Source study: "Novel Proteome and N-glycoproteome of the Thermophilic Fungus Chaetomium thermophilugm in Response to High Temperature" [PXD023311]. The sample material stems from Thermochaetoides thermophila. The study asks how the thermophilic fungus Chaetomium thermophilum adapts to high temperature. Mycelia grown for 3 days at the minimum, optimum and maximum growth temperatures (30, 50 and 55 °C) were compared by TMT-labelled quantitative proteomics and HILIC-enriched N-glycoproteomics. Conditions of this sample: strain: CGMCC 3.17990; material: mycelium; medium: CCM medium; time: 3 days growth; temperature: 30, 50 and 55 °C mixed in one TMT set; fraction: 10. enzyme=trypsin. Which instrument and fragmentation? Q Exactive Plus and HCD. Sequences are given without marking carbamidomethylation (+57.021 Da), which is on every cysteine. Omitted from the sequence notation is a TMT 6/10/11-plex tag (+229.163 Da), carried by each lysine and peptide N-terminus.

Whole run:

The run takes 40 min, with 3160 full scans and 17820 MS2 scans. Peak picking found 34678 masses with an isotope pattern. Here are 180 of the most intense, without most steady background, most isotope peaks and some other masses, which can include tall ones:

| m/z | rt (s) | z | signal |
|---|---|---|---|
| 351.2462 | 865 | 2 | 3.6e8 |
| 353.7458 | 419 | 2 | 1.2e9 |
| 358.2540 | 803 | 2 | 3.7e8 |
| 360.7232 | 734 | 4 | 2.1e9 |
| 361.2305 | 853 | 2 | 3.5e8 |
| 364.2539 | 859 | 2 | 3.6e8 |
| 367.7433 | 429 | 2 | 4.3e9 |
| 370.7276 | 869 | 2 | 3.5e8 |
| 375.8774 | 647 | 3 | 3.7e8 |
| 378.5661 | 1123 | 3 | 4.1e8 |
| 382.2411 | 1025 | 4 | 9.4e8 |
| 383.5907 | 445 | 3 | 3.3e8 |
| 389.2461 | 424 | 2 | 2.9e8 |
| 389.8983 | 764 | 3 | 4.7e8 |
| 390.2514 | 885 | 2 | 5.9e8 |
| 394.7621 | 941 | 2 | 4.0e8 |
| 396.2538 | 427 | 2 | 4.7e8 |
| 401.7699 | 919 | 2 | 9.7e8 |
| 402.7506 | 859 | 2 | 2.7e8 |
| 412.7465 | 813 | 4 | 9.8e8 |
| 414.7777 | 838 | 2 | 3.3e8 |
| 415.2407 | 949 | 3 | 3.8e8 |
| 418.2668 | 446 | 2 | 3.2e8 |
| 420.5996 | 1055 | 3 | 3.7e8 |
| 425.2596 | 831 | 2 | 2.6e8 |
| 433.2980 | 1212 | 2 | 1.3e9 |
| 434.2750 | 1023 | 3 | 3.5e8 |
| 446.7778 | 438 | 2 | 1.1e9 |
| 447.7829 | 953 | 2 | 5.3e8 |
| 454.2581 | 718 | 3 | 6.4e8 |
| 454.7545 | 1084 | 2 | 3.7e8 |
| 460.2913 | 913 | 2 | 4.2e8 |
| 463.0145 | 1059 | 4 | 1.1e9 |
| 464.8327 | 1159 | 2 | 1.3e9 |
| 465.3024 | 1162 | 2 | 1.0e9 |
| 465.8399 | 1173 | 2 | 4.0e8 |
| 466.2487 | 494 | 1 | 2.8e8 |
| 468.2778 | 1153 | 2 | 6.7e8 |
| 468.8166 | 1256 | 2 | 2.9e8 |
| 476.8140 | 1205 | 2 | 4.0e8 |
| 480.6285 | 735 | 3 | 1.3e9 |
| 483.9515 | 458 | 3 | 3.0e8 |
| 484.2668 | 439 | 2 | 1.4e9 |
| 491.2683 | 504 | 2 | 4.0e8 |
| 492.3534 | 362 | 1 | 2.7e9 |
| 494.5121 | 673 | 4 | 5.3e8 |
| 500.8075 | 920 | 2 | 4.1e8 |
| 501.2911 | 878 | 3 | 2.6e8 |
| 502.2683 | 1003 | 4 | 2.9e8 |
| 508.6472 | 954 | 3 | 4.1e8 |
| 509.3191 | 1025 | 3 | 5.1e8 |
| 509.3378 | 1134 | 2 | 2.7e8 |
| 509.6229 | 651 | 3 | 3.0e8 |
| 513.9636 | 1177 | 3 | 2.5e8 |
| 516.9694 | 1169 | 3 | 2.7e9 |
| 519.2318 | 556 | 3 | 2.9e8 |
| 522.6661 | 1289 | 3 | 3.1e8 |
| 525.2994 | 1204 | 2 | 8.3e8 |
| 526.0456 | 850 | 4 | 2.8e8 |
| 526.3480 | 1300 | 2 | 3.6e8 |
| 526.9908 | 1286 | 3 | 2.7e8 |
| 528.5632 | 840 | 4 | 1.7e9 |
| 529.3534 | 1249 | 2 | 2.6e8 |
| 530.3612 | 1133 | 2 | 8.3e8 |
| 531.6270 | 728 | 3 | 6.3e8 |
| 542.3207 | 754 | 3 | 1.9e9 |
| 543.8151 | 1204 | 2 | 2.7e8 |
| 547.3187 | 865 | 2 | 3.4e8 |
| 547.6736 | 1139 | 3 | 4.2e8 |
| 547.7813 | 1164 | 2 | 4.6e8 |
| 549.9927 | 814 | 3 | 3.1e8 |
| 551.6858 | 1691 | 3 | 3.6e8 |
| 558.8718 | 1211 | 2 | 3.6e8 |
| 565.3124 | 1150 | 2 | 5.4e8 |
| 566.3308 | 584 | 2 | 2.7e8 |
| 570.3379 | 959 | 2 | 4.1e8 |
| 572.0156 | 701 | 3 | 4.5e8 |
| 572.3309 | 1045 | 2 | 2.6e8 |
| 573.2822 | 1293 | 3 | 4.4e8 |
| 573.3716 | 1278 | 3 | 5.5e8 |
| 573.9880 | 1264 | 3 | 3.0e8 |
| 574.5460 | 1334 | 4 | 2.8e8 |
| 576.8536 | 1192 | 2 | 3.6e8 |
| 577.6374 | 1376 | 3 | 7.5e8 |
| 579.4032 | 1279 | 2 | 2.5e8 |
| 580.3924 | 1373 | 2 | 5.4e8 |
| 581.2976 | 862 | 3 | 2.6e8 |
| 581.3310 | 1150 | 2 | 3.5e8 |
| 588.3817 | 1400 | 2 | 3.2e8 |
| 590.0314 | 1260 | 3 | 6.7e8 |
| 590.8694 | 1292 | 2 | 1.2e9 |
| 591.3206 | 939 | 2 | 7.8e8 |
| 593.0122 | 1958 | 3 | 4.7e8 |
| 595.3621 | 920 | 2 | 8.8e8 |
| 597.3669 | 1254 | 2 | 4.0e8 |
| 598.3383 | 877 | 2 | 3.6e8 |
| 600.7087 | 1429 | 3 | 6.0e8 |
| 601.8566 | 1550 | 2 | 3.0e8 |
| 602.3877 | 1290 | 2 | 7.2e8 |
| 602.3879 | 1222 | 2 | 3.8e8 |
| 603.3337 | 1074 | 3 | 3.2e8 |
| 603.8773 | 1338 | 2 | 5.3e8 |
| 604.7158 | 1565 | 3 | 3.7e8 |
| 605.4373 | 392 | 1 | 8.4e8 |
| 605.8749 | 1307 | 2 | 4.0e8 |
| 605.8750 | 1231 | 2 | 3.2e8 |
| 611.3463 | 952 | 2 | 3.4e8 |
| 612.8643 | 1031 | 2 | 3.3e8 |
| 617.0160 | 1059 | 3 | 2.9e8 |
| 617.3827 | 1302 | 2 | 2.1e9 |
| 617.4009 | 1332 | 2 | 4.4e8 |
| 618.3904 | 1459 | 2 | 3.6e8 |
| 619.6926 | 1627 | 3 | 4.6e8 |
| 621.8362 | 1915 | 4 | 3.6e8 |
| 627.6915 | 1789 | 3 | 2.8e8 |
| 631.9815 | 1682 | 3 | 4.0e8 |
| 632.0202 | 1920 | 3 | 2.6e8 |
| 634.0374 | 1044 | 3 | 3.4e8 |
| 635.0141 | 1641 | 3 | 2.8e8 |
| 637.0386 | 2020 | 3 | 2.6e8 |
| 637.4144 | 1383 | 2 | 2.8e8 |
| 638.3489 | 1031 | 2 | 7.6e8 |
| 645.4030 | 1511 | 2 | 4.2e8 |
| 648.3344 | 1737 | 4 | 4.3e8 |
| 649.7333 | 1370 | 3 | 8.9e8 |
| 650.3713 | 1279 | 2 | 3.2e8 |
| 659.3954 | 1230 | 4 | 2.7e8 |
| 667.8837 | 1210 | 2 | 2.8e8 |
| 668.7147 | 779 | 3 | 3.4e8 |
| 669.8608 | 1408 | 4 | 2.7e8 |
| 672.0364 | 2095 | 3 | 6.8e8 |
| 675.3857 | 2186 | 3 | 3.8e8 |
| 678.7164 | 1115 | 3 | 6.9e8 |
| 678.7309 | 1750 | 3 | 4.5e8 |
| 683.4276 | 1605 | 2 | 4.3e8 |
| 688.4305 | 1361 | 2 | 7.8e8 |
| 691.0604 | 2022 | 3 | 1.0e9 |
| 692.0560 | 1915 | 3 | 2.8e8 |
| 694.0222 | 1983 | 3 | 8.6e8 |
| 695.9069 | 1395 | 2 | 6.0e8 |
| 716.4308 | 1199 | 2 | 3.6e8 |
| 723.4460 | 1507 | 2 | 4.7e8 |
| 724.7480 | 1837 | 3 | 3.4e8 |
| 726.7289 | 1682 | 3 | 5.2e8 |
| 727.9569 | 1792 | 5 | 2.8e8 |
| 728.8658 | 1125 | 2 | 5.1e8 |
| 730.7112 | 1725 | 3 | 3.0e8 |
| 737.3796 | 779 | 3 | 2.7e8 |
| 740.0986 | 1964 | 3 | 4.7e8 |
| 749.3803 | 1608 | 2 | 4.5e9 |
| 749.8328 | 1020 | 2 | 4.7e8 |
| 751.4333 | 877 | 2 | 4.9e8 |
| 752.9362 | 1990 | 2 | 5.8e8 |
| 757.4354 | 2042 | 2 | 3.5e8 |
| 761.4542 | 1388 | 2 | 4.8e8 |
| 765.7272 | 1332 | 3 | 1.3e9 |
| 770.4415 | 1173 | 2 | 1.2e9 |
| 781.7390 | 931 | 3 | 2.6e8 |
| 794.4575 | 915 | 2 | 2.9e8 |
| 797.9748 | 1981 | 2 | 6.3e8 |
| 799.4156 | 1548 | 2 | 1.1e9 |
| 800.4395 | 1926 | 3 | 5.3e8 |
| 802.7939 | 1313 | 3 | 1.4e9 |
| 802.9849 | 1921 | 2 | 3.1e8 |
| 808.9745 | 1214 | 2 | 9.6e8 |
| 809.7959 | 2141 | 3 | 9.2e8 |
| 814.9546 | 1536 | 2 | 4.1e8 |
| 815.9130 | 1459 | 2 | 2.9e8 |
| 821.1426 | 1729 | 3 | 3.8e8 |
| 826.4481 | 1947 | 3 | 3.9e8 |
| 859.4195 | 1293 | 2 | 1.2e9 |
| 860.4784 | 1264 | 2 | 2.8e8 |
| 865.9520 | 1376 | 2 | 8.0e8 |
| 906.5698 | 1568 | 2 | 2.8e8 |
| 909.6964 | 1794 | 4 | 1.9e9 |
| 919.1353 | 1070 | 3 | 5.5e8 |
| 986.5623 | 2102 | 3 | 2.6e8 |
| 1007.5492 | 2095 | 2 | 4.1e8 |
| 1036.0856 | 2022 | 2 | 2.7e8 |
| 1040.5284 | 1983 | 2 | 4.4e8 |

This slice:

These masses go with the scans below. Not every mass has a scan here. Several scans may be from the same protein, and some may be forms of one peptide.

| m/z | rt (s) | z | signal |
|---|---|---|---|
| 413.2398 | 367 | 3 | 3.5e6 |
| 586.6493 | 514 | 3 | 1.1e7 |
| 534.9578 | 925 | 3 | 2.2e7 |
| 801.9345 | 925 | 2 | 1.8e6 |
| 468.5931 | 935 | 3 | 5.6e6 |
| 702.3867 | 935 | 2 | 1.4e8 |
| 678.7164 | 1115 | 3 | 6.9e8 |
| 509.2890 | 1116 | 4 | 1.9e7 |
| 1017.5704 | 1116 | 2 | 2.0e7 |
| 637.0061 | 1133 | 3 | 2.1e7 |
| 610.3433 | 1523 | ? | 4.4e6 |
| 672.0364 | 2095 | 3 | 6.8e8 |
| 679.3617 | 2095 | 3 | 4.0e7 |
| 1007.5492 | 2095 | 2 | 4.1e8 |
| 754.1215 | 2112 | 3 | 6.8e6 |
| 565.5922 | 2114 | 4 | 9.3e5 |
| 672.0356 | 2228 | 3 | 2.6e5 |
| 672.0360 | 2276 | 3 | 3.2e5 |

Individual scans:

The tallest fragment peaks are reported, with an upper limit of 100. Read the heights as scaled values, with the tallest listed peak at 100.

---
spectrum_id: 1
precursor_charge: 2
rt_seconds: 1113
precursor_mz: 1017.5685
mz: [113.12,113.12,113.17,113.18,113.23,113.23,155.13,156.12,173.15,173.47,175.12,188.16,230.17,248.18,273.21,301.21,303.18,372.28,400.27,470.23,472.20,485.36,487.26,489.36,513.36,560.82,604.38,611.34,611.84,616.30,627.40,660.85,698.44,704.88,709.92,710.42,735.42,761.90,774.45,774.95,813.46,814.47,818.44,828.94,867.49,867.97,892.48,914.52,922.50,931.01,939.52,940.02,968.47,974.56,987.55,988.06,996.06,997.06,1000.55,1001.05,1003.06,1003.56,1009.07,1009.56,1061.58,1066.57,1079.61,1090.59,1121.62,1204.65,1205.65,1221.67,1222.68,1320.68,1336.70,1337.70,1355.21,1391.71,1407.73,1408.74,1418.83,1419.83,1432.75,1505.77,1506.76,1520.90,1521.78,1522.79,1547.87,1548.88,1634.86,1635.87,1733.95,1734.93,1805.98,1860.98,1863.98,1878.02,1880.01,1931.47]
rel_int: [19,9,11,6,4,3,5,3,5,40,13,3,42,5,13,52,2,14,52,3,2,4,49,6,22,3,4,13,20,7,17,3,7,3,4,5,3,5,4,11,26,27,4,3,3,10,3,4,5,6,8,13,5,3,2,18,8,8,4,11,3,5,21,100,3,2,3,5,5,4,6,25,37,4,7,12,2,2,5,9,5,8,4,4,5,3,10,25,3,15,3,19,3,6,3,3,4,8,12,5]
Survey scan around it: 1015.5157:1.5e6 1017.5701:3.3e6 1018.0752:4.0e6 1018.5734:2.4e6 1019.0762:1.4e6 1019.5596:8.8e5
Candidate: AVINADTFKEPSQR
Confidence in the match: 0.99
Source protein: 60S ribosomal protein L27 (CTHT_0002720, G0RZE9, Chaetomium thermophilum)
Peak assignments: y1 at 175.12 | whole tag at 230.17 | a1 at 273.21 | b1 at 301.21 | y2 at 303.18 | a2 at 372.28 | b2 at 400.27 | y4-NH3 at 470.23 | a3 at 485.36 | y4 at 487.26 | b3 at 513.36 | y7(2+) at 560.82 | y8(2+) at 611.34 | y8(2+)+i at 611.84 | y5 at 616.30 | b4 at 627.40 | b5 at 698.44 | b9(2+) at 709.92 | b9(2+)+i at 710.42 | int TFKE at 735.42 | b10(2+) at 774.45 | b6 at 813.46 | b6+i at 814.47 | b7 at 914.52 | b8 at 1061.58 | y8-NH3 at 1204.65 | y8 at 1221.67 | y8+i at 1222.68 | y9 at 1336.70 | y9+i at 1337.70 | y10 at 1407.73 | b9 at 1418.83 | b9+i at 1419.83 | y11 at 1521.78 | b10 at 1547.87 | y12 at 1634.86

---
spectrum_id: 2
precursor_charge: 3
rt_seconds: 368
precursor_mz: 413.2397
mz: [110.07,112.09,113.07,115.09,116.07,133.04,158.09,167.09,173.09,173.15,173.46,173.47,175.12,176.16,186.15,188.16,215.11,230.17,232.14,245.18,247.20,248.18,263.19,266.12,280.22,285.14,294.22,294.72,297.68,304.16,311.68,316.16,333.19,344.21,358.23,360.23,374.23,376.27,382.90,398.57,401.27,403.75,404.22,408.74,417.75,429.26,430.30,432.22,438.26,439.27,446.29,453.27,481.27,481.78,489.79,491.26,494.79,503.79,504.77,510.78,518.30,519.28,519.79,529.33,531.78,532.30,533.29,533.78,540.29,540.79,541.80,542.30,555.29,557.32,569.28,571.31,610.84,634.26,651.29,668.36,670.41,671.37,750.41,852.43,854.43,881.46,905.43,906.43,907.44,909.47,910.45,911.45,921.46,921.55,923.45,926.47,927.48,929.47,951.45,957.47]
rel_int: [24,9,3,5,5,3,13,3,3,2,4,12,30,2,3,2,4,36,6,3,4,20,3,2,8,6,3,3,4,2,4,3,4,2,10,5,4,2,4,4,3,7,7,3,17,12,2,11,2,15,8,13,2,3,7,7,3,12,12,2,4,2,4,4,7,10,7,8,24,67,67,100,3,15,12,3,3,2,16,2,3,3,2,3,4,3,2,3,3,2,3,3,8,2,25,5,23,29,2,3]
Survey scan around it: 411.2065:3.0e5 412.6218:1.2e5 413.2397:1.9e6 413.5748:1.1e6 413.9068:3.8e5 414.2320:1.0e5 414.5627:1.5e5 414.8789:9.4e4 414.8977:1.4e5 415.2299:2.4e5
Candidate: KCSATGR
Confidence in the match: 0.99
Source protein: 40S ribosomal protein S21-like protein (CTHT_0074200, G0SI21, Chaetomium thermophilum)
Peak assignments: R-NH3 immonium at 112.09 | C(cam) immonium at 133.04 | y1-NH3 at 158.09 | y1 at 175.12 | y2-NH3 at 215.11 | whole tag at 230.17 | y2 at 232.14 | b1(2+) at 294.22 | y3-NH3 at 316.16 | y3 at 333.19 | b2(2+) at 374.23 | y4 at 404.22 | b3-H2O(2+) at 408.74 | b3(2+) at 417.75 | b4(2+) at 453.27 | y5 at 491.26 | b5-H2O(2+) at 494.79 | b5(2+) at 503.79 | b6(2+) at 532.30 | y6-NH3 at 634.26 | y6 at 651.29
Likely interfering peptide: QAQIHQER [z=3] - y2 at 304.16 | b2 at 429.26 | y3 at 432.22 | b3 at 557.32 | y4 at 569.28 | b4 at 670.41 | y7 at 881.46

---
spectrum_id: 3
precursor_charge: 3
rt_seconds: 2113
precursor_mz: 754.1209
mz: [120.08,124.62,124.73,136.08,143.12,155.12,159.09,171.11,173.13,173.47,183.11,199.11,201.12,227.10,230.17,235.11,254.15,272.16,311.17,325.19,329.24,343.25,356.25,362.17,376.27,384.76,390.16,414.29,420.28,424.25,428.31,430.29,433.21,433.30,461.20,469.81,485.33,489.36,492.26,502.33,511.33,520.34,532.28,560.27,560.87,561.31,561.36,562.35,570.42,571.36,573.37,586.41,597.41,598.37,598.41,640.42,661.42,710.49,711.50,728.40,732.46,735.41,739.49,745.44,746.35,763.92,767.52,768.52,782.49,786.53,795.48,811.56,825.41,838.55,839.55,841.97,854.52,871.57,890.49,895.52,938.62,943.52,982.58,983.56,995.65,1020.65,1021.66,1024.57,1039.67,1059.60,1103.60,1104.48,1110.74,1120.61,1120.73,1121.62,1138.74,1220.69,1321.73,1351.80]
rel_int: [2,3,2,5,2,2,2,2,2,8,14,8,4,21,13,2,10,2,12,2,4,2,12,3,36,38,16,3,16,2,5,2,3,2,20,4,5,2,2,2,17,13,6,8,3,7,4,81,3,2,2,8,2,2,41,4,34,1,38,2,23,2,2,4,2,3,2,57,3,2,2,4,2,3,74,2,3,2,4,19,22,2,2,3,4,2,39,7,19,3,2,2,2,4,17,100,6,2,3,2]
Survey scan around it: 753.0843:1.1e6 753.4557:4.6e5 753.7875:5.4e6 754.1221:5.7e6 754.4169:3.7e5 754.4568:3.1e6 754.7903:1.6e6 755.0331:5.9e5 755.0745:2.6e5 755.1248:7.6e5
Candidate: VVGLLGAVTVPEYAVWK via the M+1 peak
Confidence in the match: 0.99
Source protein: mRNA 3'-end-processing protein RNA14 (CTHT_0016880, G0S2D8, Chaetomium thermophilum)
Peak assignments: Y immonium at 136.08 | int GL-CO at 143.12 | W immonium at 159.09 | int GL at 171.11 | int VT-CO at 173.13 | int VT-H2O at 183.11 | int PE-CO at 199.11 | int VT at 201.12 | int PE at 227.10 | whole tag at 230.17 | int YA at 235.11 | int AVT-H2O at 254.15 | int AVT at 272.16 | b1 at 329.24 | y1 at 376.27 | int PEY at 390.16 | b2 at 428.31 | int PEYA at 461.20 | b3 at 485.33 | int PEYAV at 560.27 | y7(2+) at 561.31 | y2 at 562.35 | a4 at 570.42 | b4 at 598.41 | y3 at 661.42 | b5 at 711.50 | y4 at 732.46 | int PEYAVW at 746.35 | b6 at 768.52 | a7 at 811.56 | b7 at 839.55 | y5 at 895.52 | b8 at 938.62 | b9-H2O at 1021.66 | y6 at 1024.57 | b9 at 1039.67 | y7-H2O at 1103.60 | a10 at 1110.74 | b10-H2O at 1120.73 | y7 at 1121.62 | b10 at 1138.74 | y8 at 1220.69 | y9 at 1321.73

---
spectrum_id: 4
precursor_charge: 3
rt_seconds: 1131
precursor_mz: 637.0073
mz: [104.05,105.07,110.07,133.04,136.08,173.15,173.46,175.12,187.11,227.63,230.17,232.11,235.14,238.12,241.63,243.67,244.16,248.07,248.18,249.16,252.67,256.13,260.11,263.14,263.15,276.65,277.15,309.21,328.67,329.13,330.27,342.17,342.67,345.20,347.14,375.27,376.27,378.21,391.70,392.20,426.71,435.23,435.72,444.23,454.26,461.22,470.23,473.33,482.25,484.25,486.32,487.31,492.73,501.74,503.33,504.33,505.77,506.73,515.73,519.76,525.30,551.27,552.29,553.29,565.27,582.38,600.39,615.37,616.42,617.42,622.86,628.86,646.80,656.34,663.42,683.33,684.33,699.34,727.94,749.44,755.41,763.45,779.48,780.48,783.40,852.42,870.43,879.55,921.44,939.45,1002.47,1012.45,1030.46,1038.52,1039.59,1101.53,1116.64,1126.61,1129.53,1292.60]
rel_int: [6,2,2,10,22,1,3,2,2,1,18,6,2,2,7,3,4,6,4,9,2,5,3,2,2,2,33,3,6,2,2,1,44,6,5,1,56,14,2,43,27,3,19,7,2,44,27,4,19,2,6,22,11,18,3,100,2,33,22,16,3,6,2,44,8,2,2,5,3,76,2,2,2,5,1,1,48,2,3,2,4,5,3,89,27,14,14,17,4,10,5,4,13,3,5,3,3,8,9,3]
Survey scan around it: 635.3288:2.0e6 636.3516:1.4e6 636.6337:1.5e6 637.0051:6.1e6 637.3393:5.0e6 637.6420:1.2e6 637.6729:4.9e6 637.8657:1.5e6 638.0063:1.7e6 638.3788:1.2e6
Candidate: DHAMVSCVYLQK
Confidence in the match: 0.99
Source protein: rRNA 2'-O-methyltransferase fibrillarin (CTHT_0067980, G0SGY2, Chaetomium thermophilum)
Peak assignments: M immonium at 104.05 | H immonium at 110.07 | C(cam) immonium at 133.04 | Y immonium at 136.08 | int VS at 187.11 | whole tag at 230.17 | int CV-CO at 232.11 | int VY-CO at 235.14 | b2(2+) at 241.63 | y2-NH3(2+) at 244.16 | int SC at 248.07 | y2(2+) at 252.67 | int CV at 260.11 | int VY at 263.14 | b3(2+) at 277.15 | y3(2+) at 309.21 | int VSC-H2O at 329.13 | b4(2+) at 342.67 | b1 at 345.20 | int VSC at 347.14 | y1 at 376.27 | b5(2+) at 392.20 | b6-H2O(2+) at 426.71 | b6(2+) at 435.72 | a2 at 454.26 | b2 at 482.25 | y2-H2O at 486.32 | y2-NH3 at 487.31 | y2 at 504.33 | b7-H2O(2+) at 506.73 | b7(2+) at 515.73 | a3 at 525.30 | b3 at 553.29 | b8(2+) at 565.27 | y3-NH3 at 600.39 | y3 at 617.42 | b9(2+) at 646.80 | a4 at 656.34 | b4 at 684.33 | a5 at 755.41 | y4-NH3 at 763.45 | y4 at 780.48 | b5 at 783.40 | b6-H2O at 852.42 | b6 at 870.43 | y5 at 879.55 | a7 at 1002.47 | b7-H2O at 1012.45 | b7 at 1030.46 | y6 at 1039.59 | a8 at 1101.53 | y7 at 1126.61 | b8 at 1129.53 | b9 at 1292.60

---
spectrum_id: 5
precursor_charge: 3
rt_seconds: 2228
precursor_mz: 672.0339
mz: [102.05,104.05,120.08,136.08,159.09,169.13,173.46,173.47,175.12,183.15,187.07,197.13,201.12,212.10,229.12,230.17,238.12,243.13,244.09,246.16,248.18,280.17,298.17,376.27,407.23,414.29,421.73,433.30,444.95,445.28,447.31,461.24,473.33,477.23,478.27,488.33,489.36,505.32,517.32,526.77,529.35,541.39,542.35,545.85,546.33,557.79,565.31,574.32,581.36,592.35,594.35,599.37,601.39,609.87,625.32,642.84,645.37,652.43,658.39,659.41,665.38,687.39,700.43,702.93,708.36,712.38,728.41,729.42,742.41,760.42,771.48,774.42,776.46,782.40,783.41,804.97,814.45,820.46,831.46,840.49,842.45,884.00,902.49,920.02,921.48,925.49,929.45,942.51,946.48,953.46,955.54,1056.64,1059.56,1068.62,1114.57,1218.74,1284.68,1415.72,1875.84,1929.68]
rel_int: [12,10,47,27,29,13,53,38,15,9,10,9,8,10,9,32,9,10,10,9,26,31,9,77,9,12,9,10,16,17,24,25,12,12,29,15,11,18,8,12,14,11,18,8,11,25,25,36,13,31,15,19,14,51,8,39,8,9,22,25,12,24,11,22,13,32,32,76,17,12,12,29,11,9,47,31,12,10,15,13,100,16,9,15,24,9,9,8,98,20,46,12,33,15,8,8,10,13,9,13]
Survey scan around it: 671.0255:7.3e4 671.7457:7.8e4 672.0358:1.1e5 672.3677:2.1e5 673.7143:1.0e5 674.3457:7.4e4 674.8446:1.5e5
Candidate: AIQGENIIYAFSGFVR
Confidence in the match: 0.99
Source protein: 40S ribosomal protein S21-like protein (CTHT_0074200, G0SI21, Chaetomium thermophilum)
Peak assignments: E immonium at 102.05 | F immonium at 120.08 | Y immonium at 136.08 | y1 at 175.12 | whole tag at 230.17 | b2 at 414.29 | y4 at 478.27 | b3 at 542.35 | y5 at 565.31 | b4-H2O at 581.36 | b4 at 599.37 | y12(2+) at 708.36 | y6 at 712.38 | b5 at 728.41 | y7 at 783.41 | a6 at 814.45 | b6 at 842.45 | y8-NH3 at 929.45 | y8 at 946.48 | b7 at 955.54 | y9 at 1059.56 | b8 at 1068.62 | y12 at 1415.72

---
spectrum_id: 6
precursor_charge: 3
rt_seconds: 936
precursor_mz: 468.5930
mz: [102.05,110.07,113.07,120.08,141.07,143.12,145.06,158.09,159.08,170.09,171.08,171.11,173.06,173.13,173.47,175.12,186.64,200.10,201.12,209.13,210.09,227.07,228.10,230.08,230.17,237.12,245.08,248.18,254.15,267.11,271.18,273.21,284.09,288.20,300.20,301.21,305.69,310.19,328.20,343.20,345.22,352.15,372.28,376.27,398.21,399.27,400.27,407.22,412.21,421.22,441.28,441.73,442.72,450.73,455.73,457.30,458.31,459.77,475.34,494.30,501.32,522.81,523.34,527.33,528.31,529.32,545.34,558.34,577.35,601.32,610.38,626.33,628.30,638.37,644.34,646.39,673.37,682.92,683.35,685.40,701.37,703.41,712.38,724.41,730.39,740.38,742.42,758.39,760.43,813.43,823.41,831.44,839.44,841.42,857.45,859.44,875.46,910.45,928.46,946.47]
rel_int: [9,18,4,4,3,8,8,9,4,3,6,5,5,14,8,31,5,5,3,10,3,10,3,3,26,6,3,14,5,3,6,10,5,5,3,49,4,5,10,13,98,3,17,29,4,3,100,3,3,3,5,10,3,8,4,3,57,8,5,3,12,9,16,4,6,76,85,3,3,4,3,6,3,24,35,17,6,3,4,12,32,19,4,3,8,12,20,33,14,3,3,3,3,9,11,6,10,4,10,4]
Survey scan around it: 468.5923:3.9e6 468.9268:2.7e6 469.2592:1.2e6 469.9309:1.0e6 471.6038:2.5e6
Candidate: AVEN[+0.9840]GGTSIGIR
Confidence in the match: 0.99
Source protein: Proteasome subunit alpha type (CTHT_0059300, G0SD84, Chaetomium thermophilum)
Peak assignments: E immonium at 102.05 | int GT-H2O at 141.07 | int IG-CO at 143.12 | int N[+0.9840]G-CO at 145.06 | y1-NH3 at 158.09 | int GT at 159.08 | int IG at 171.11 | int N[+0.9840]G at 173.06 | int SI-CO at 173.13 | y1 at 175.12 | int SI at 201.12 | int EN[+0.9840]-H2O at 227.07 | int N[+0.9840]GG at 230.08 | whole tag at 230.17 | int EN[+0.9840] at 245.08 | y2-NH3 at 271.18 | a1 at 273.21 | y2 at 288.20 | b1 at 301.21 | y3-NH3 at 328.20 | y7-H2O(2+) at 343.20 | y3 at 345.22 | a2 at 372.28 | b2 at 400.27 | y4-NH3 at 441.28 | y4 at 458.31 | a3 at 501.32 | y5-H2O at 527.33 | y5-NH3 at 528.31 | b3 at 529.32 | y5 at 545.34 | b4-H2O at 626.33 | b4 at 644.34 | y6 at 646.39 | a5 at 673.37 | b5-H2O at 683.35 | y7-H2O at 685.40 | b5 at 701.37 | y7 at 703.41 | a6 at 730.39 | b6-H2O at 740.38 | y8-H2O at 742.42 | b6 at 758.39 | y8 at 760.43 | a7 at 831.44 | b7-H2O at 841.42 | y9-H2O at 857.45 | b7 at 859.44 | y9 at 875.46 | b8-H2O at 928.46 | b8 at 946.47

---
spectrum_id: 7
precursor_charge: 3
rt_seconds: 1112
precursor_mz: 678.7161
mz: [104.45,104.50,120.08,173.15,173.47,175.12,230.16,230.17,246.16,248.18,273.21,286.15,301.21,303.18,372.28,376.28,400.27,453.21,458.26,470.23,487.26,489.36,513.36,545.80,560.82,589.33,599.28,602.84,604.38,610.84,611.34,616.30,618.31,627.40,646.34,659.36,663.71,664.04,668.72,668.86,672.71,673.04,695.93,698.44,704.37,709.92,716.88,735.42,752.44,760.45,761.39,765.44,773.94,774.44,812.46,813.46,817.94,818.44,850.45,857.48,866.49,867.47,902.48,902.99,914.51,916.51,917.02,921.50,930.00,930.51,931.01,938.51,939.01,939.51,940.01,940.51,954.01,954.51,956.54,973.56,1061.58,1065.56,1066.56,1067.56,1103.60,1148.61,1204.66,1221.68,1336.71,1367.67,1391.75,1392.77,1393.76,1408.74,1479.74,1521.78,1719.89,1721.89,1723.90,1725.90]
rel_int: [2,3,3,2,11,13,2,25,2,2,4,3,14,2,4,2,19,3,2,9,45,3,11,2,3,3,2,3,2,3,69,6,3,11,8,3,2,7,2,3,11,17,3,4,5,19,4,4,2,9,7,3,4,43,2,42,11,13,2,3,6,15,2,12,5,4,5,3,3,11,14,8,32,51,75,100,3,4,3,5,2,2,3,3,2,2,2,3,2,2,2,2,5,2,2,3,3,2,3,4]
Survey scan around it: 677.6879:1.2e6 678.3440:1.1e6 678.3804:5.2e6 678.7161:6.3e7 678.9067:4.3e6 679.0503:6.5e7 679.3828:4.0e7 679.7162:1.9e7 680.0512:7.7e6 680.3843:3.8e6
The same neutral mass as scan 1, in a different charge state and at about the same time. The peaks in common include scan 1's y2, y4, y5, y7(2+), y8, y8(2+), y9 and y11.
Candidate: AVINADTFKEPSQR
Confidence in the match: 0.99
Source protein: 60S ribosomal protein L27 (CTHT_0002720, G0RZE9, Chaetomium thermophilum)
Peak assignments: F immonium at 120.08 | y1 at 175.12 | whole tag at 230.17 | a1 at 273.21 | y2-NH3 at 286.15 | b1 at 301.21 | y2 at 303.18 | a2 at 372.28 | b2 at 400.27 | y4-NH3 at 470.23 | y4 at 487.26 | b3 at 513.36 | y7(2+) at 560.82 | y5-NH3 at 599.28 | y8(2+) at 611.34 | y5 at 616.30 | b4 at 627.40 | y9(2+) at 668.86 | precursor-H2O(3+) at 672.71 | precursor-NH3(3+) at 673.04 | b5 at 698.44 | y10(2+) at 704.37 | b9(2+) at 709.92 | int TFKE at 735.42 | y11(2+) at 761.39 | b10-H2O(2+) at 765.44 | b10(2+) at 774.44 | b6 at 813.46 | y12(2+) at 817.94 | y12(2+)+i at 818.44 | b12-H2O(2+) at 857.48 | b12(2+) at 866.49 | y13(2+) at 867.47 | b7 at 914.51 | b13-H2O(2+) at 921.50 | b13(2+) at 930.51 | b13(2+)+i at 931.01 | y6-NH3 at 956.54 | y6 at 973.56 | b8 at 1061.58 | y7-NH3 at 1103.60 | y8-NH3 at 1204.66 | y8 at 1221.68 | y9 at 1336.71 | y11 at 1521.78

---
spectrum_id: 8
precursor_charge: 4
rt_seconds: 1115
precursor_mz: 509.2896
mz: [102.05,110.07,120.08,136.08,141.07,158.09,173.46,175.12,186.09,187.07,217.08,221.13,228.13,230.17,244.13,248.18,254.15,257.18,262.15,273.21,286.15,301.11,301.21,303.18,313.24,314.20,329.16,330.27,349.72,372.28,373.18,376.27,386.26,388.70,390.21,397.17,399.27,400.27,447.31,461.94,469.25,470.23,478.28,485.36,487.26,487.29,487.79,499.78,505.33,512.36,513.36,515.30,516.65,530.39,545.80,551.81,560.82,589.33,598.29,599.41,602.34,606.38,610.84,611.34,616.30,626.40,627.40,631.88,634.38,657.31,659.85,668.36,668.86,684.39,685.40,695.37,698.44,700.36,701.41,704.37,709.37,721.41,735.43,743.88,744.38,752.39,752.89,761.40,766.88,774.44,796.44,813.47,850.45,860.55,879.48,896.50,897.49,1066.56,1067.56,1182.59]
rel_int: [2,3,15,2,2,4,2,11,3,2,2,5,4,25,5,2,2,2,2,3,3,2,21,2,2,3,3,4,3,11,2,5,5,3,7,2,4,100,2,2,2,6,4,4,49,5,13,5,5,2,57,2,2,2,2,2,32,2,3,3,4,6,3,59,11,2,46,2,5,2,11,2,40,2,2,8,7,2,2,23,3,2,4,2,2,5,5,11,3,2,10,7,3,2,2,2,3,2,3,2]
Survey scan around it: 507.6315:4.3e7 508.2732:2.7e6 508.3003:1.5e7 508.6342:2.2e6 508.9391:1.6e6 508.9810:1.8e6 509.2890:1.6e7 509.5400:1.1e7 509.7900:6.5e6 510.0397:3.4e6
The same neutral mass as scan 7, in a different charge state and at about the same time. Recurring here: that scan's y2, y4, y5, y7(2+), y8(2+), y9(2+), y10(2+) and y11(2+).
Candidate: AVINADTFKEPSQR
Confidence in the match: 0.99
Source protein: 60S ribosomal protein L27 (CTHT_0002720, G0RZE9, Chaetomium thermophilum)
Peak assignments: E immonium at 102.05 | F immonium at 120.08 | y1-NH3 at 158.09 | y1 at 175.12 | int NA at 186.09 | int AD at 187.07 | int DT at 217.08 | int IN at 228.13 | whole tag at 230.17 | y4(2+) at 244.13 | a1 at 273.21 | y2-NH3 at 286.15 | int NAD at 301.11 | b1 at 301.21 | y2 at 303.18 | a2 at 372.28 | y3-NH3 at 373.18 | y3 at 390.21 | b2 at 400.27 | y4-H2O at 469.25 | y4-NH3 at 470.23 | y6-H2O(2+) at 478.28 | a3 at 485.36 | y4 at 487.26 | int FK at 505.33 | b3 at 513.36 | y7-H2O(2+) at 551.81 | y7(2+) at 560.82 | y5-H2O at 598.29 | a4 at 599.41 | y8-H2O(2+) at 602.34 | int TFK at 606.38 | y8(2+) at 611.34 | y5 at 616.30 | b4 at 627.40 | int FKE at 634.38 | y9-H2O(2+) at 659.85 | y9(2+) at 668.86 | y10-H2O(2+) at 695.37 | b5 at 698.44 | b9-NH3(2+) at 701.41 | y10(2+) at 704.37 | int DTFK at 721.41 | int TFKE at 735.43 | y11-H2O(2+) at 752.39 | y11-NH3(2+) at 752.89 | y11(2+) at 761.40 | b10(2+) at 774.44 | b6-NH3 at 796.44 | b6 at 813.47 | b7-H2O at 896.50 | b7-NH3 at 897.49

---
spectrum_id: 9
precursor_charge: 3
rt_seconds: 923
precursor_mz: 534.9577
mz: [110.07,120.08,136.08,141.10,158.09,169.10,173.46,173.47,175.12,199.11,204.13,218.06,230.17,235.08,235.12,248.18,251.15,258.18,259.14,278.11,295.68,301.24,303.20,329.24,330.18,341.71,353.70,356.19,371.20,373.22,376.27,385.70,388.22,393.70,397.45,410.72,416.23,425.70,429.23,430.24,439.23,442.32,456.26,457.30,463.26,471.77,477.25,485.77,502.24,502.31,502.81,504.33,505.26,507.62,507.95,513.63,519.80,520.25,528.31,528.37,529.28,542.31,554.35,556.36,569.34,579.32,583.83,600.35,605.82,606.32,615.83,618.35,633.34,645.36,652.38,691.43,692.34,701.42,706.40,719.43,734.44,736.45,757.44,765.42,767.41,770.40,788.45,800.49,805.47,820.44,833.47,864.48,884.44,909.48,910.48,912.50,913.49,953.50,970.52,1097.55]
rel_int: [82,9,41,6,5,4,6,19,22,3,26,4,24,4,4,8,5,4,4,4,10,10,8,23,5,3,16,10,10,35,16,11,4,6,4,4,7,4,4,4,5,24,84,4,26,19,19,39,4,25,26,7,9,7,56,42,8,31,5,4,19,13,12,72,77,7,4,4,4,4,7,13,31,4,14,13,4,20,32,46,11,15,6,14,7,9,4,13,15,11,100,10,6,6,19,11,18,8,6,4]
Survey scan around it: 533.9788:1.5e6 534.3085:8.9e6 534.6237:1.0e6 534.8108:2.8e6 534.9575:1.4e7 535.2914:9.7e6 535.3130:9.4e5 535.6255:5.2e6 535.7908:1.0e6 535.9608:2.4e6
Candidate: VINYNHLM[+15.9949]PTR
Confidence in the match: 0.99
Source protein: 60S ribosomal protein L27 (CTHT_0002720, G0RZE9, Chaetomium thermophilum)
Peak assignments: H immonium at 110.07 | Y immonium at 136.08 | y1-NH3 at 158.09 | y1 at 175.12 | int PT at 199.11 | whole tag at 230.17 | int HL at 251.15 | y2-NH3 at 259.14 | int NY at 278.11 | a1 at 301.24 | b1 at 329.24 | y6-CH4SO(2+) at 353.70 | y3-NH3 at 356.19 | y3 at 373.22 | y6(2+) at 385.70 | b2 at 442.32 | y4-CH4SO at 456.26 | b6-NH3(2+) at 477.25 | b6(2+) at 485.77 | y4-H2O at 502.24 | precursor-CH4SO(3+) at 513.63 | y4 at 520.25 | a3 at 528.37 | precursor-NH3(3+) at 529.28 | b7(2+) at 542.31 | b3 at 556.36 | y5-CH4SO at 569.34 | b8(2+) at 615.83 | y5 at 633.34 | a4 at 691.43 | b4-H2O at 701.42 | y6-CH4SO at 706.40 | b4 at 719.43 | y6 at 770.40 | a5 at 805.47 | y7-CH4SO at 820.44 | b5 at 833.47 | y7 at 884.44 | b6-NH3 at 953.50 | b6 at 970.52 | y9-CH4SO at 1097.55

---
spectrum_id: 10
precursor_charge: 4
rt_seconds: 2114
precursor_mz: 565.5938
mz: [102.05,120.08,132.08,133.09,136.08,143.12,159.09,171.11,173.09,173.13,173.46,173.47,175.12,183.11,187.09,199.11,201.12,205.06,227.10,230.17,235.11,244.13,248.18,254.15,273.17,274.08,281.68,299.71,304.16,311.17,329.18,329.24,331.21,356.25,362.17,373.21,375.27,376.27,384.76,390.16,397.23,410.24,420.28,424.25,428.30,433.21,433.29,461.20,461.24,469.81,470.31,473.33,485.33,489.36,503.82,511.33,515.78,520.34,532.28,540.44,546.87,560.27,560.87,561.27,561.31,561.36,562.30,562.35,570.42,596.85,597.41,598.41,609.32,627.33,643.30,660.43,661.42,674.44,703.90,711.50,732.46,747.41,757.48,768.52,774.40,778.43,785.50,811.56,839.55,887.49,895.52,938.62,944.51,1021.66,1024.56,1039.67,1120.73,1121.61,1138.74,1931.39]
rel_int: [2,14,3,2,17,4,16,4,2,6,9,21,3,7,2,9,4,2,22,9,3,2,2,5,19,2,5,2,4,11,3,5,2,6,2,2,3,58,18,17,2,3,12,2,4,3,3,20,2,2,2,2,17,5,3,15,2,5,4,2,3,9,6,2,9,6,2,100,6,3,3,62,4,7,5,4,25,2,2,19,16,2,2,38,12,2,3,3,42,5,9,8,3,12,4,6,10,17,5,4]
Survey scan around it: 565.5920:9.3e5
Candidate: VVGLLGAVTVPEYAVWK
Confidence in the match: 0.99
Source protein: mRNA 3'-end-processing protein RNA14 (CTHT_0016880, G0S2D8, Chaetomium thermophilum)
Peak assignments: E immonium at 102.05 | Y immonium at 136.08 | int GL-CO at 143.12 | W immonium at 159.09 | int GL at 171.11 | int VT-CO at 173.13 | int VT-H2O at 183.11 | int PE-CO at 199.11 | int VT at 201.12 | int PE at 227.10 | whole tag at 230.17 | int YA at 235.11 | y2-NH3(2+) at 273.17 | y2(2+) at 281.68 | int GAVT at 329.18 | b1 at 329.24 | y3(2+) at 331.21 | y1 at 376.27 | int PEY at 390.16 | b2 at 428.30 | int PEYA at 461.20 | b3 at 485.33 | int PEYAV at 560.27 | y7(2+) at 561.31 | y2 at 562.35 | a4 at 570.42 | b4 at 598.41 | y3 at 661.42 | b5 at 711.50 | y4 at 732.46 | b6 at 768.52 | a7 at 811.56 | b7 at 839.55 | y5 at 895.52 | b8 at 938.62 | b9-H2O at 1021.66 | y6 at 1024.56 | b9 at 1039.67 | b10-H2O at 1120.73 | y7 at 1121.61 | b10 at 1138.74

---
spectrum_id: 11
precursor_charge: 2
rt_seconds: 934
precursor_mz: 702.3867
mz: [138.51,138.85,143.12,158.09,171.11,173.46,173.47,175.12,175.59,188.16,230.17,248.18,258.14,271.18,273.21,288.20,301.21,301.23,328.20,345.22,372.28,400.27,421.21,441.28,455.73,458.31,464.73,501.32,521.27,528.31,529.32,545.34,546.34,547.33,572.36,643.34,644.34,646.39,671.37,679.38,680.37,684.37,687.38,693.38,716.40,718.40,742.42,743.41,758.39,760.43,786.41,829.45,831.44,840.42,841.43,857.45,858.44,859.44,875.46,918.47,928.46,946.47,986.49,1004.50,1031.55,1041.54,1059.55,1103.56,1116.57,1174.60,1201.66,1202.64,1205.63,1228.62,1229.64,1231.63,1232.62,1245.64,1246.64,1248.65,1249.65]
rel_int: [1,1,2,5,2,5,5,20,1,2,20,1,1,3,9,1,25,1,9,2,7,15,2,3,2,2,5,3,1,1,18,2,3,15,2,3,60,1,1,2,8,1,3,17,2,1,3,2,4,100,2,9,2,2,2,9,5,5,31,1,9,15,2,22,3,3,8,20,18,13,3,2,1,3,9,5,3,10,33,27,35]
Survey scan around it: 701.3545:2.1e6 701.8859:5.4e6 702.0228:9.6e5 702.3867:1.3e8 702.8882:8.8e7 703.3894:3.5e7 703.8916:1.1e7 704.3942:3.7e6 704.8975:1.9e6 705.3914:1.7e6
Same neutral mass as scan 6, at another charge and at about the same time. Recurring here: scan 6's y1, y2, y3, y4, y5, y6, y8 and y9.
Candidate: AVEN[+0.9840]GGTSIGIR
Confidence in the match: 0.99
Source protein: Proteasome subunit alpha type (CTHT_0059300, G0SD84, Chaetomium thermophilum)
Peak assignments: int IG-CO at 143.12 | y1-NH3 at 158.09 | int IG at 171.11 | y1 at 175.12 | whole tag at 230.17 | int SIG at 258.14 | y2-NH3 at 271.18 | a1 at 273.21 | y2 at 288.20 | b1 at 301.21 | y3-NH3 at 328.20 | y3 at 345.22 | a2 at 372.28 | b2 at 400.27 | y4-NH3 at 441.28 | y4 at 458.31 | a3 at 501.32 | y5-NH3 at 528.31 | b3 at 529.32 | y5 at 545.34 | b4 at 644.34 | y6 at 646.39 | precursor-H2O(2+) at 693.38 | y8-H2O at 742.42 | b6 at 758.39 | y8 at 760.43 | a7 at 831.44 | b7-H2O at 841.43 | y9-H2O at 857.45 | b7 at 859.44 | y9 at 875.46 | a8 at 918.47 | b8-H2O at 928.46 | b8 at 946.47 | y10-H2O at 986.49 | y10 at 1004.50 | a9 at 1031.55 | b9-H2O at 1041.54 | b9 at 1059.55 | y11 at 1103.56 | b10 at 1116.57 | a11 at 1201.66 | b11 at 1229.64

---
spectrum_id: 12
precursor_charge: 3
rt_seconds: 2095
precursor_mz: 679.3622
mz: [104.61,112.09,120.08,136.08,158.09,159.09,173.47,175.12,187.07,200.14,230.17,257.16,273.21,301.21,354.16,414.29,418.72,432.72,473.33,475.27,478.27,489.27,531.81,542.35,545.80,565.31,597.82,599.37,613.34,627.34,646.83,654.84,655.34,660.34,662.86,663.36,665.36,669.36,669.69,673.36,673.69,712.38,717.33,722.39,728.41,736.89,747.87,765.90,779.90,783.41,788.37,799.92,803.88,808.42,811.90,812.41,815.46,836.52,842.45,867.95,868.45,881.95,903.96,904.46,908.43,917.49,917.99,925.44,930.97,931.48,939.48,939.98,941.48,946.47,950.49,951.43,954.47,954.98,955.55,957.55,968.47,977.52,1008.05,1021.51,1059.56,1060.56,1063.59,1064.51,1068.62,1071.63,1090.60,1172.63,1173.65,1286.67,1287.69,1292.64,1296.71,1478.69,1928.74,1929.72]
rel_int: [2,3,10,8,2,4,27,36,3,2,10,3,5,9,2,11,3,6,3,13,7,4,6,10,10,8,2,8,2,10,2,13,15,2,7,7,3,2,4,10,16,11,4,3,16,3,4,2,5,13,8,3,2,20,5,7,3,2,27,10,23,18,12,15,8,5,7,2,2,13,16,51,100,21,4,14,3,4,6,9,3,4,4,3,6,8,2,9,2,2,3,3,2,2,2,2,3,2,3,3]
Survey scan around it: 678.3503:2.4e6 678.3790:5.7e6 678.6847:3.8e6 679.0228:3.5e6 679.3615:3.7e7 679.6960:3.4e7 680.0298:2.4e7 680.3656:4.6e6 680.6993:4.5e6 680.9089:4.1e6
Candidate: unidentified

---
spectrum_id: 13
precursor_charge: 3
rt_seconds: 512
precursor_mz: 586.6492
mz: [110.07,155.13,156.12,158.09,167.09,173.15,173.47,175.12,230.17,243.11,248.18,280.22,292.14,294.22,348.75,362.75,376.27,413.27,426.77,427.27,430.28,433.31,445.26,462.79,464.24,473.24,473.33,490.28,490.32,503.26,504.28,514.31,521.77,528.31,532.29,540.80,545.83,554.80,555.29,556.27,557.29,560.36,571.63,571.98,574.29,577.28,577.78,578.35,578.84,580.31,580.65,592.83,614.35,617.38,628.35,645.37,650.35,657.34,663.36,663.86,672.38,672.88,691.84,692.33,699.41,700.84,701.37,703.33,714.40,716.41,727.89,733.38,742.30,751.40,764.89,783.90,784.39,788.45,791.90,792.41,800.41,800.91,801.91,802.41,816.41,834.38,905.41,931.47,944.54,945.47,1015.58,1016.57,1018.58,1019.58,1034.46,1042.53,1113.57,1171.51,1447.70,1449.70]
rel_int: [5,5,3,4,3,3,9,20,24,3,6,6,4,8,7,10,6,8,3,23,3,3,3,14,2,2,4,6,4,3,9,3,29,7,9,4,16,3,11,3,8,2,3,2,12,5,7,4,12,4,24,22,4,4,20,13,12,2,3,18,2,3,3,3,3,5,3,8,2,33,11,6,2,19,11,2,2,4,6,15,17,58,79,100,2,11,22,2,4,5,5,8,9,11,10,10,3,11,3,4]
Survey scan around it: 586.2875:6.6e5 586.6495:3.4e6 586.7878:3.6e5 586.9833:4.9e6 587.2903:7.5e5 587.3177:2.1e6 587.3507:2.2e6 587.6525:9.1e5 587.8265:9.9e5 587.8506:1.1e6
Candidate: KHEAMEAAQER
Confidence in the match: 0.99
Source protein: Putative calcium ion binding protein (CTHT_0001950, G0RZ74, Chaetomium thermophilum)
Peak assignments: H immonium at 110.07 | y1-NH3 at 158.09 | y1 at 175.12 | whole tag at 230.17 | b1(2+) at 294.22 | b2(2+) at 362.75 | b3(2+) at 427.27 | b4(2+) at 462.79 | y4 at 503.26 | b5(2+) at 528.31 | y5 at 574.29 | precursor-H2O(3+) at 580.65 | b6(2+) at 592.83 | b7(2+) at 628.35 | b8(2+) at 663.86 | y6 at 703.33 | b9(2+) at 727.89 | b10-NH3(2+) at 783.90 | b10(2+) at 792.41 | y7 at 834.38 | y8 at 905.41 | y9 at 1034.46 | y10 at 1171.51

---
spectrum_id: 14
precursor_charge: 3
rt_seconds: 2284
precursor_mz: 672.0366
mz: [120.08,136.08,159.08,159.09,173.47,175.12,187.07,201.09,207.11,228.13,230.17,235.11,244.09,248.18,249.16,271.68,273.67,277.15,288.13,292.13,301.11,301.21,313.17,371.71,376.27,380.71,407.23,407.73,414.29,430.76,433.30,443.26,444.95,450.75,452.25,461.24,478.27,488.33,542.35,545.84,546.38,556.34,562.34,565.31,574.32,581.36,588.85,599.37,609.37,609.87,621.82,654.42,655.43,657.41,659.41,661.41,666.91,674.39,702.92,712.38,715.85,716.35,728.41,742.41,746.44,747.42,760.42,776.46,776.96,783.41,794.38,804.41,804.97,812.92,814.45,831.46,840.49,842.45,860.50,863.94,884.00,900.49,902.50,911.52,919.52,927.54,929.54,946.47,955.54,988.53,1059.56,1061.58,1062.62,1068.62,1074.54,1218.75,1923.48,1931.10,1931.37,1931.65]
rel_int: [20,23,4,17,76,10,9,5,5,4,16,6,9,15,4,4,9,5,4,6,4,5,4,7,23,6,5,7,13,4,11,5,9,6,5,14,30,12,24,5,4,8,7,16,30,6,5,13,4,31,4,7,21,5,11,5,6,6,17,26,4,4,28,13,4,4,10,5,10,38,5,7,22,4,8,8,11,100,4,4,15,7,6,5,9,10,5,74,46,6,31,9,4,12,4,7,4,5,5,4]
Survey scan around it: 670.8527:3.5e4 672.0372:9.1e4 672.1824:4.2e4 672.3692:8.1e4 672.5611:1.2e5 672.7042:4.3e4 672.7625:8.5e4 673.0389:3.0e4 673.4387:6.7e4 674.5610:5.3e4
The same precursor as scan 5. Recurring here: that scan's b8, y1, y4, y5, y6, y7, y8 and y9.
Candidate: AIQGENIIYAFSGFVR
Confidence in the match: 0.99
Source protein: 40S ribosomal protein S21-like protein (CTHT_0074200, G0SI21, Chaetomium thermophilum)
Peak assignments: F immonium at 120.08 | Y immonium at 136.08 | int GE-CO at 159.08 | y1 at 175.12 | int GE at 187.07 | int YA-CO at 207.11 | int NI at 228.13 | whole tag at 230.17 | int YA at 235.11 | int EN at 244.09 | int IY-CO at 249.16 | int IY at 277.15 | int FSG at 292.13 | int GEN at 301.11 | b1 at 301.21 | b2 at 414.29 | y4 at 478.27 | b3 at 542.35 | y5 at 565.31 | b4-H2O at 581.36 | b4 at 599.37 | y6 at 712.38 | b5 at 728.41 | y7 at 783.41 | a6 at 814.45 | b6 at 842.45 | a7 at 927.54 | y8 at 946.47 | b7 at 955.54 | y9 at 1059.56 | b8 at 1068.62

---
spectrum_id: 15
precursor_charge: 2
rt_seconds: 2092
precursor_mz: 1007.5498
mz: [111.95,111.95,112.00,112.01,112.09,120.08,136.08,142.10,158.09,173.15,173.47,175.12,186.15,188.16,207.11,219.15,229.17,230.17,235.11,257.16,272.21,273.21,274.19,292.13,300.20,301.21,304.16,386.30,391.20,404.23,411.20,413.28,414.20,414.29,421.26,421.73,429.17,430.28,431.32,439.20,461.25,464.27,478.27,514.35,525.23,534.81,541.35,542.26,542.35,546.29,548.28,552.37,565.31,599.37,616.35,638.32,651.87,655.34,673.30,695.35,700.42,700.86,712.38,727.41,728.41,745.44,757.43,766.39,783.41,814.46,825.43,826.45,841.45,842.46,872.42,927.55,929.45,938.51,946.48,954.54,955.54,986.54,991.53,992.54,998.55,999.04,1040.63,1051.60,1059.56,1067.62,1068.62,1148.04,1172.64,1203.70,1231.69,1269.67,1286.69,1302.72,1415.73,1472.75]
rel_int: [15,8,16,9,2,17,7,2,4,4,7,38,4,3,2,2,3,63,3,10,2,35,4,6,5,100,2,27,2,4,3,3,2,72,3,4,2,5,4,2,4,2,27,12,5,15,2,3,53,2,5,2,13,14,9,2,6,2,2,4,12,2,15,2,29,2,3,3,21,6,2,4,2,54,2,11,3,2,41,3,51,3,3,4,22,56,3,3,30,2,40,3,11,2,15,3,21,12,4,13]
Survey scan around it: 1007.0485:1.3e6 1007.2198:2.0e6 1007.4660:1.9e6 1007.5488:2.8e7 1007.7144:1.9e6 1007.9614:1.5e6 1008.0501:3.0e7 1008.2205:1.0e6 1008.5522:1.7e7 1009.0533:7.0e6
The same neutral mass as scan 14, at another charge, but 3 min earlier. The peaks in common include that scan's b8, y1, y4, y5, y6, y7, y8 and y9.
Candidate: AIQGENIIYAFSGFVR
Confidence in the match: 0.99
Source protein: 40S ribosomal protein S21-like protein (CTHT_0074200, G0SI21, Chaetomium thermophilum)
Peak assignments: R-NH3 immonium at 112.09 | F immonium at 120.08 | Y immonium at 136.08 | y1-NH3 at 158.09 | y1 at 175.12 | int YA-CO at 207.11 | whole tag at 230.17 | int YA at 235.11 | y2-NH3 at 257.16 | a1 at 273.21 | y2 at 274.19 | int FSG at 292.13 | b1 at 301.21 | a2 at 386.30 | int SGFV at 391.20 | y3-NH3 at 404.23 | int GENI at 414.20 | b2 at 414.29 | y3 at 421.26 | int QGEN at 429.17 | int FSGF at 439.20 | y4-NH3 at 461.25 | y4 at 478.27 | a3 at 514.35 | b3 at 542.35 | y5-NH3 at 548.28 | y5 at 565.31 | b4 at 599.37 | y6-NH3 at 695.35 | a5 at 700.42 | y6 at 712.38 | b5 at 728.41 | y7-NH3 at 766.39 | y7 at 783.41 | a6 at 814.46 | b6-NH3 at 825.43 | b6 at 842.46 | a7 at 927.55 | y8-NH3 at 929.45 | b7-NH3 at 938.51 | y8 at 946.48 | b7 at 955.54 | precursor-H2O(2+) at 998.55 | precursor-NH3(2+) at 999.04 | a8 at 1040.63 | b8-NH3 at 1051.60 | y9 at 1059.56 | b8 at 1068.62 | y10 at 1172.64 | a9 at 1203.70 | b9 at 1231.69 | y11-NH3 at 1269.67 | y11 at 1286.69 | b10 at 1302.72 | y12 at 1415.73 | y13 at 1472.75

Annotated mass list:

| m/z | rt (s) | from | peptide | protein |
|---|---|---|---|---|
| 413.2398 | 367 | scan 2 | KCSATGR | 40S ribosomal protein S21-like protein (G0SI21) |
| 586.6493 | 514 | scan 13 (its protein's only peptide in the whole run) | KHEAMEAAQER | Putative calcium ion binding protein (G0RZ74) (rests on one peptide) |
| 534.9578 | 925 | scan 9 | VINYNHLM[+15.9949]PTR | 60S ribosomal protein L27 (G0RZE9) |
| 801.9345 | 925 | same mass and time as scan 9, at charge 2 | VINYNHLM[+15.9949]PTR | 60S ribosomal protein L27 (G0RZE9) |
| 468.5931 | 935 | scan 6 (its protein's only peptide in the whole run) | AVEN[+0.9840]GGTSIGIR | Proteasome subunit alpha type (G0SD84) (rests on one peptide) |
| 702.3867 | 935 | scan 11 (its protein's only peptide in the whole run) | AVEN[+0.9840]GGTSIGIR | Proteasome subunit alpha type (G0SD84) (rests on one peptide) |
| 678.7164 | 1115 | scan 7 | AVINADTFKEPSQR | 60S ribosomal protein L27 (G0RZE9) |
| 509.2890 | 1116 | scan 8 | AVINADTFKEPSQR | 60S ribosomal protein L27 (G0RZE9) |
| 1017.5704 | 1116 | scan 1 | AVINADTFKEPSQR | 60S ribosomal protein L27 (G0RZE9) |
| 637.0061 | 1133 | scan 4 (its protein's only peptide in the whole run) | DHAMVSCVYLQK | rRNA 2'-O-methyltransferase fibrillarin (G0SGY2) (rests on one peptide) |
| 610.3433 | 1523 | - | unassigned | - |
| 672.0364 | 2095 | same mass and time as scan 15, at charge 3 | AIQGENIIYAFSGFVR | 40S ribosomal protein S21-like protein (G0SI21) |
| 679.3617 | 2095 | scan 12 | unassigned | - |
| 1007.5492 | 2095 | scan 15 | AIQGENIIYAFSGFVR | 40S ribosomal protein S21-like protein (G0SI21) |
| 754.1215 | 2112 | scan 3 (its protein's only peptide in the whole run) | VVGLLGAVTVPEYAVWK via the M+1 peak | mRNA 3'-end-processing protein RNA14 (G0S2D8) (rests on one peptide) |
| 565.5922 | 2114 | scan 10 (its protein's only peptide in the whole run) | VVGLLGAVTVPEYAVWK | mRNA 3'-end-processing protein RNA14 (G0S2D8) (rests on one peptide) |
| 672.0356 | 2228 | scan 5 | AIQGENIIYAFSGFVR | 40S ribosomal protein S21-like protein (G0SI21) |
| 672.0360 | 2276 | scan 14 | AIQGENIIYAFSGFVR | 40S ribosomal protein S21-like protein (G0SI21) |

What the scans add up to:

- Scans 1, 7, 8 and 9: 2 peptides of 60S ribosomal protein L27 (CTHT_0002720, G0RZE9, Chaetomium thermophilum). These scans cover residues 73-83 and 93-106 of its 135 residues.
- Scans 2, 5, 14 and 15: 2 peptides of 40S ribosomal protein S21-like protein (CTHT_0074200, G0SI21, Chaetomium thermophilum). These scans cover residues 16-22 and 45-60 of its 98 residues.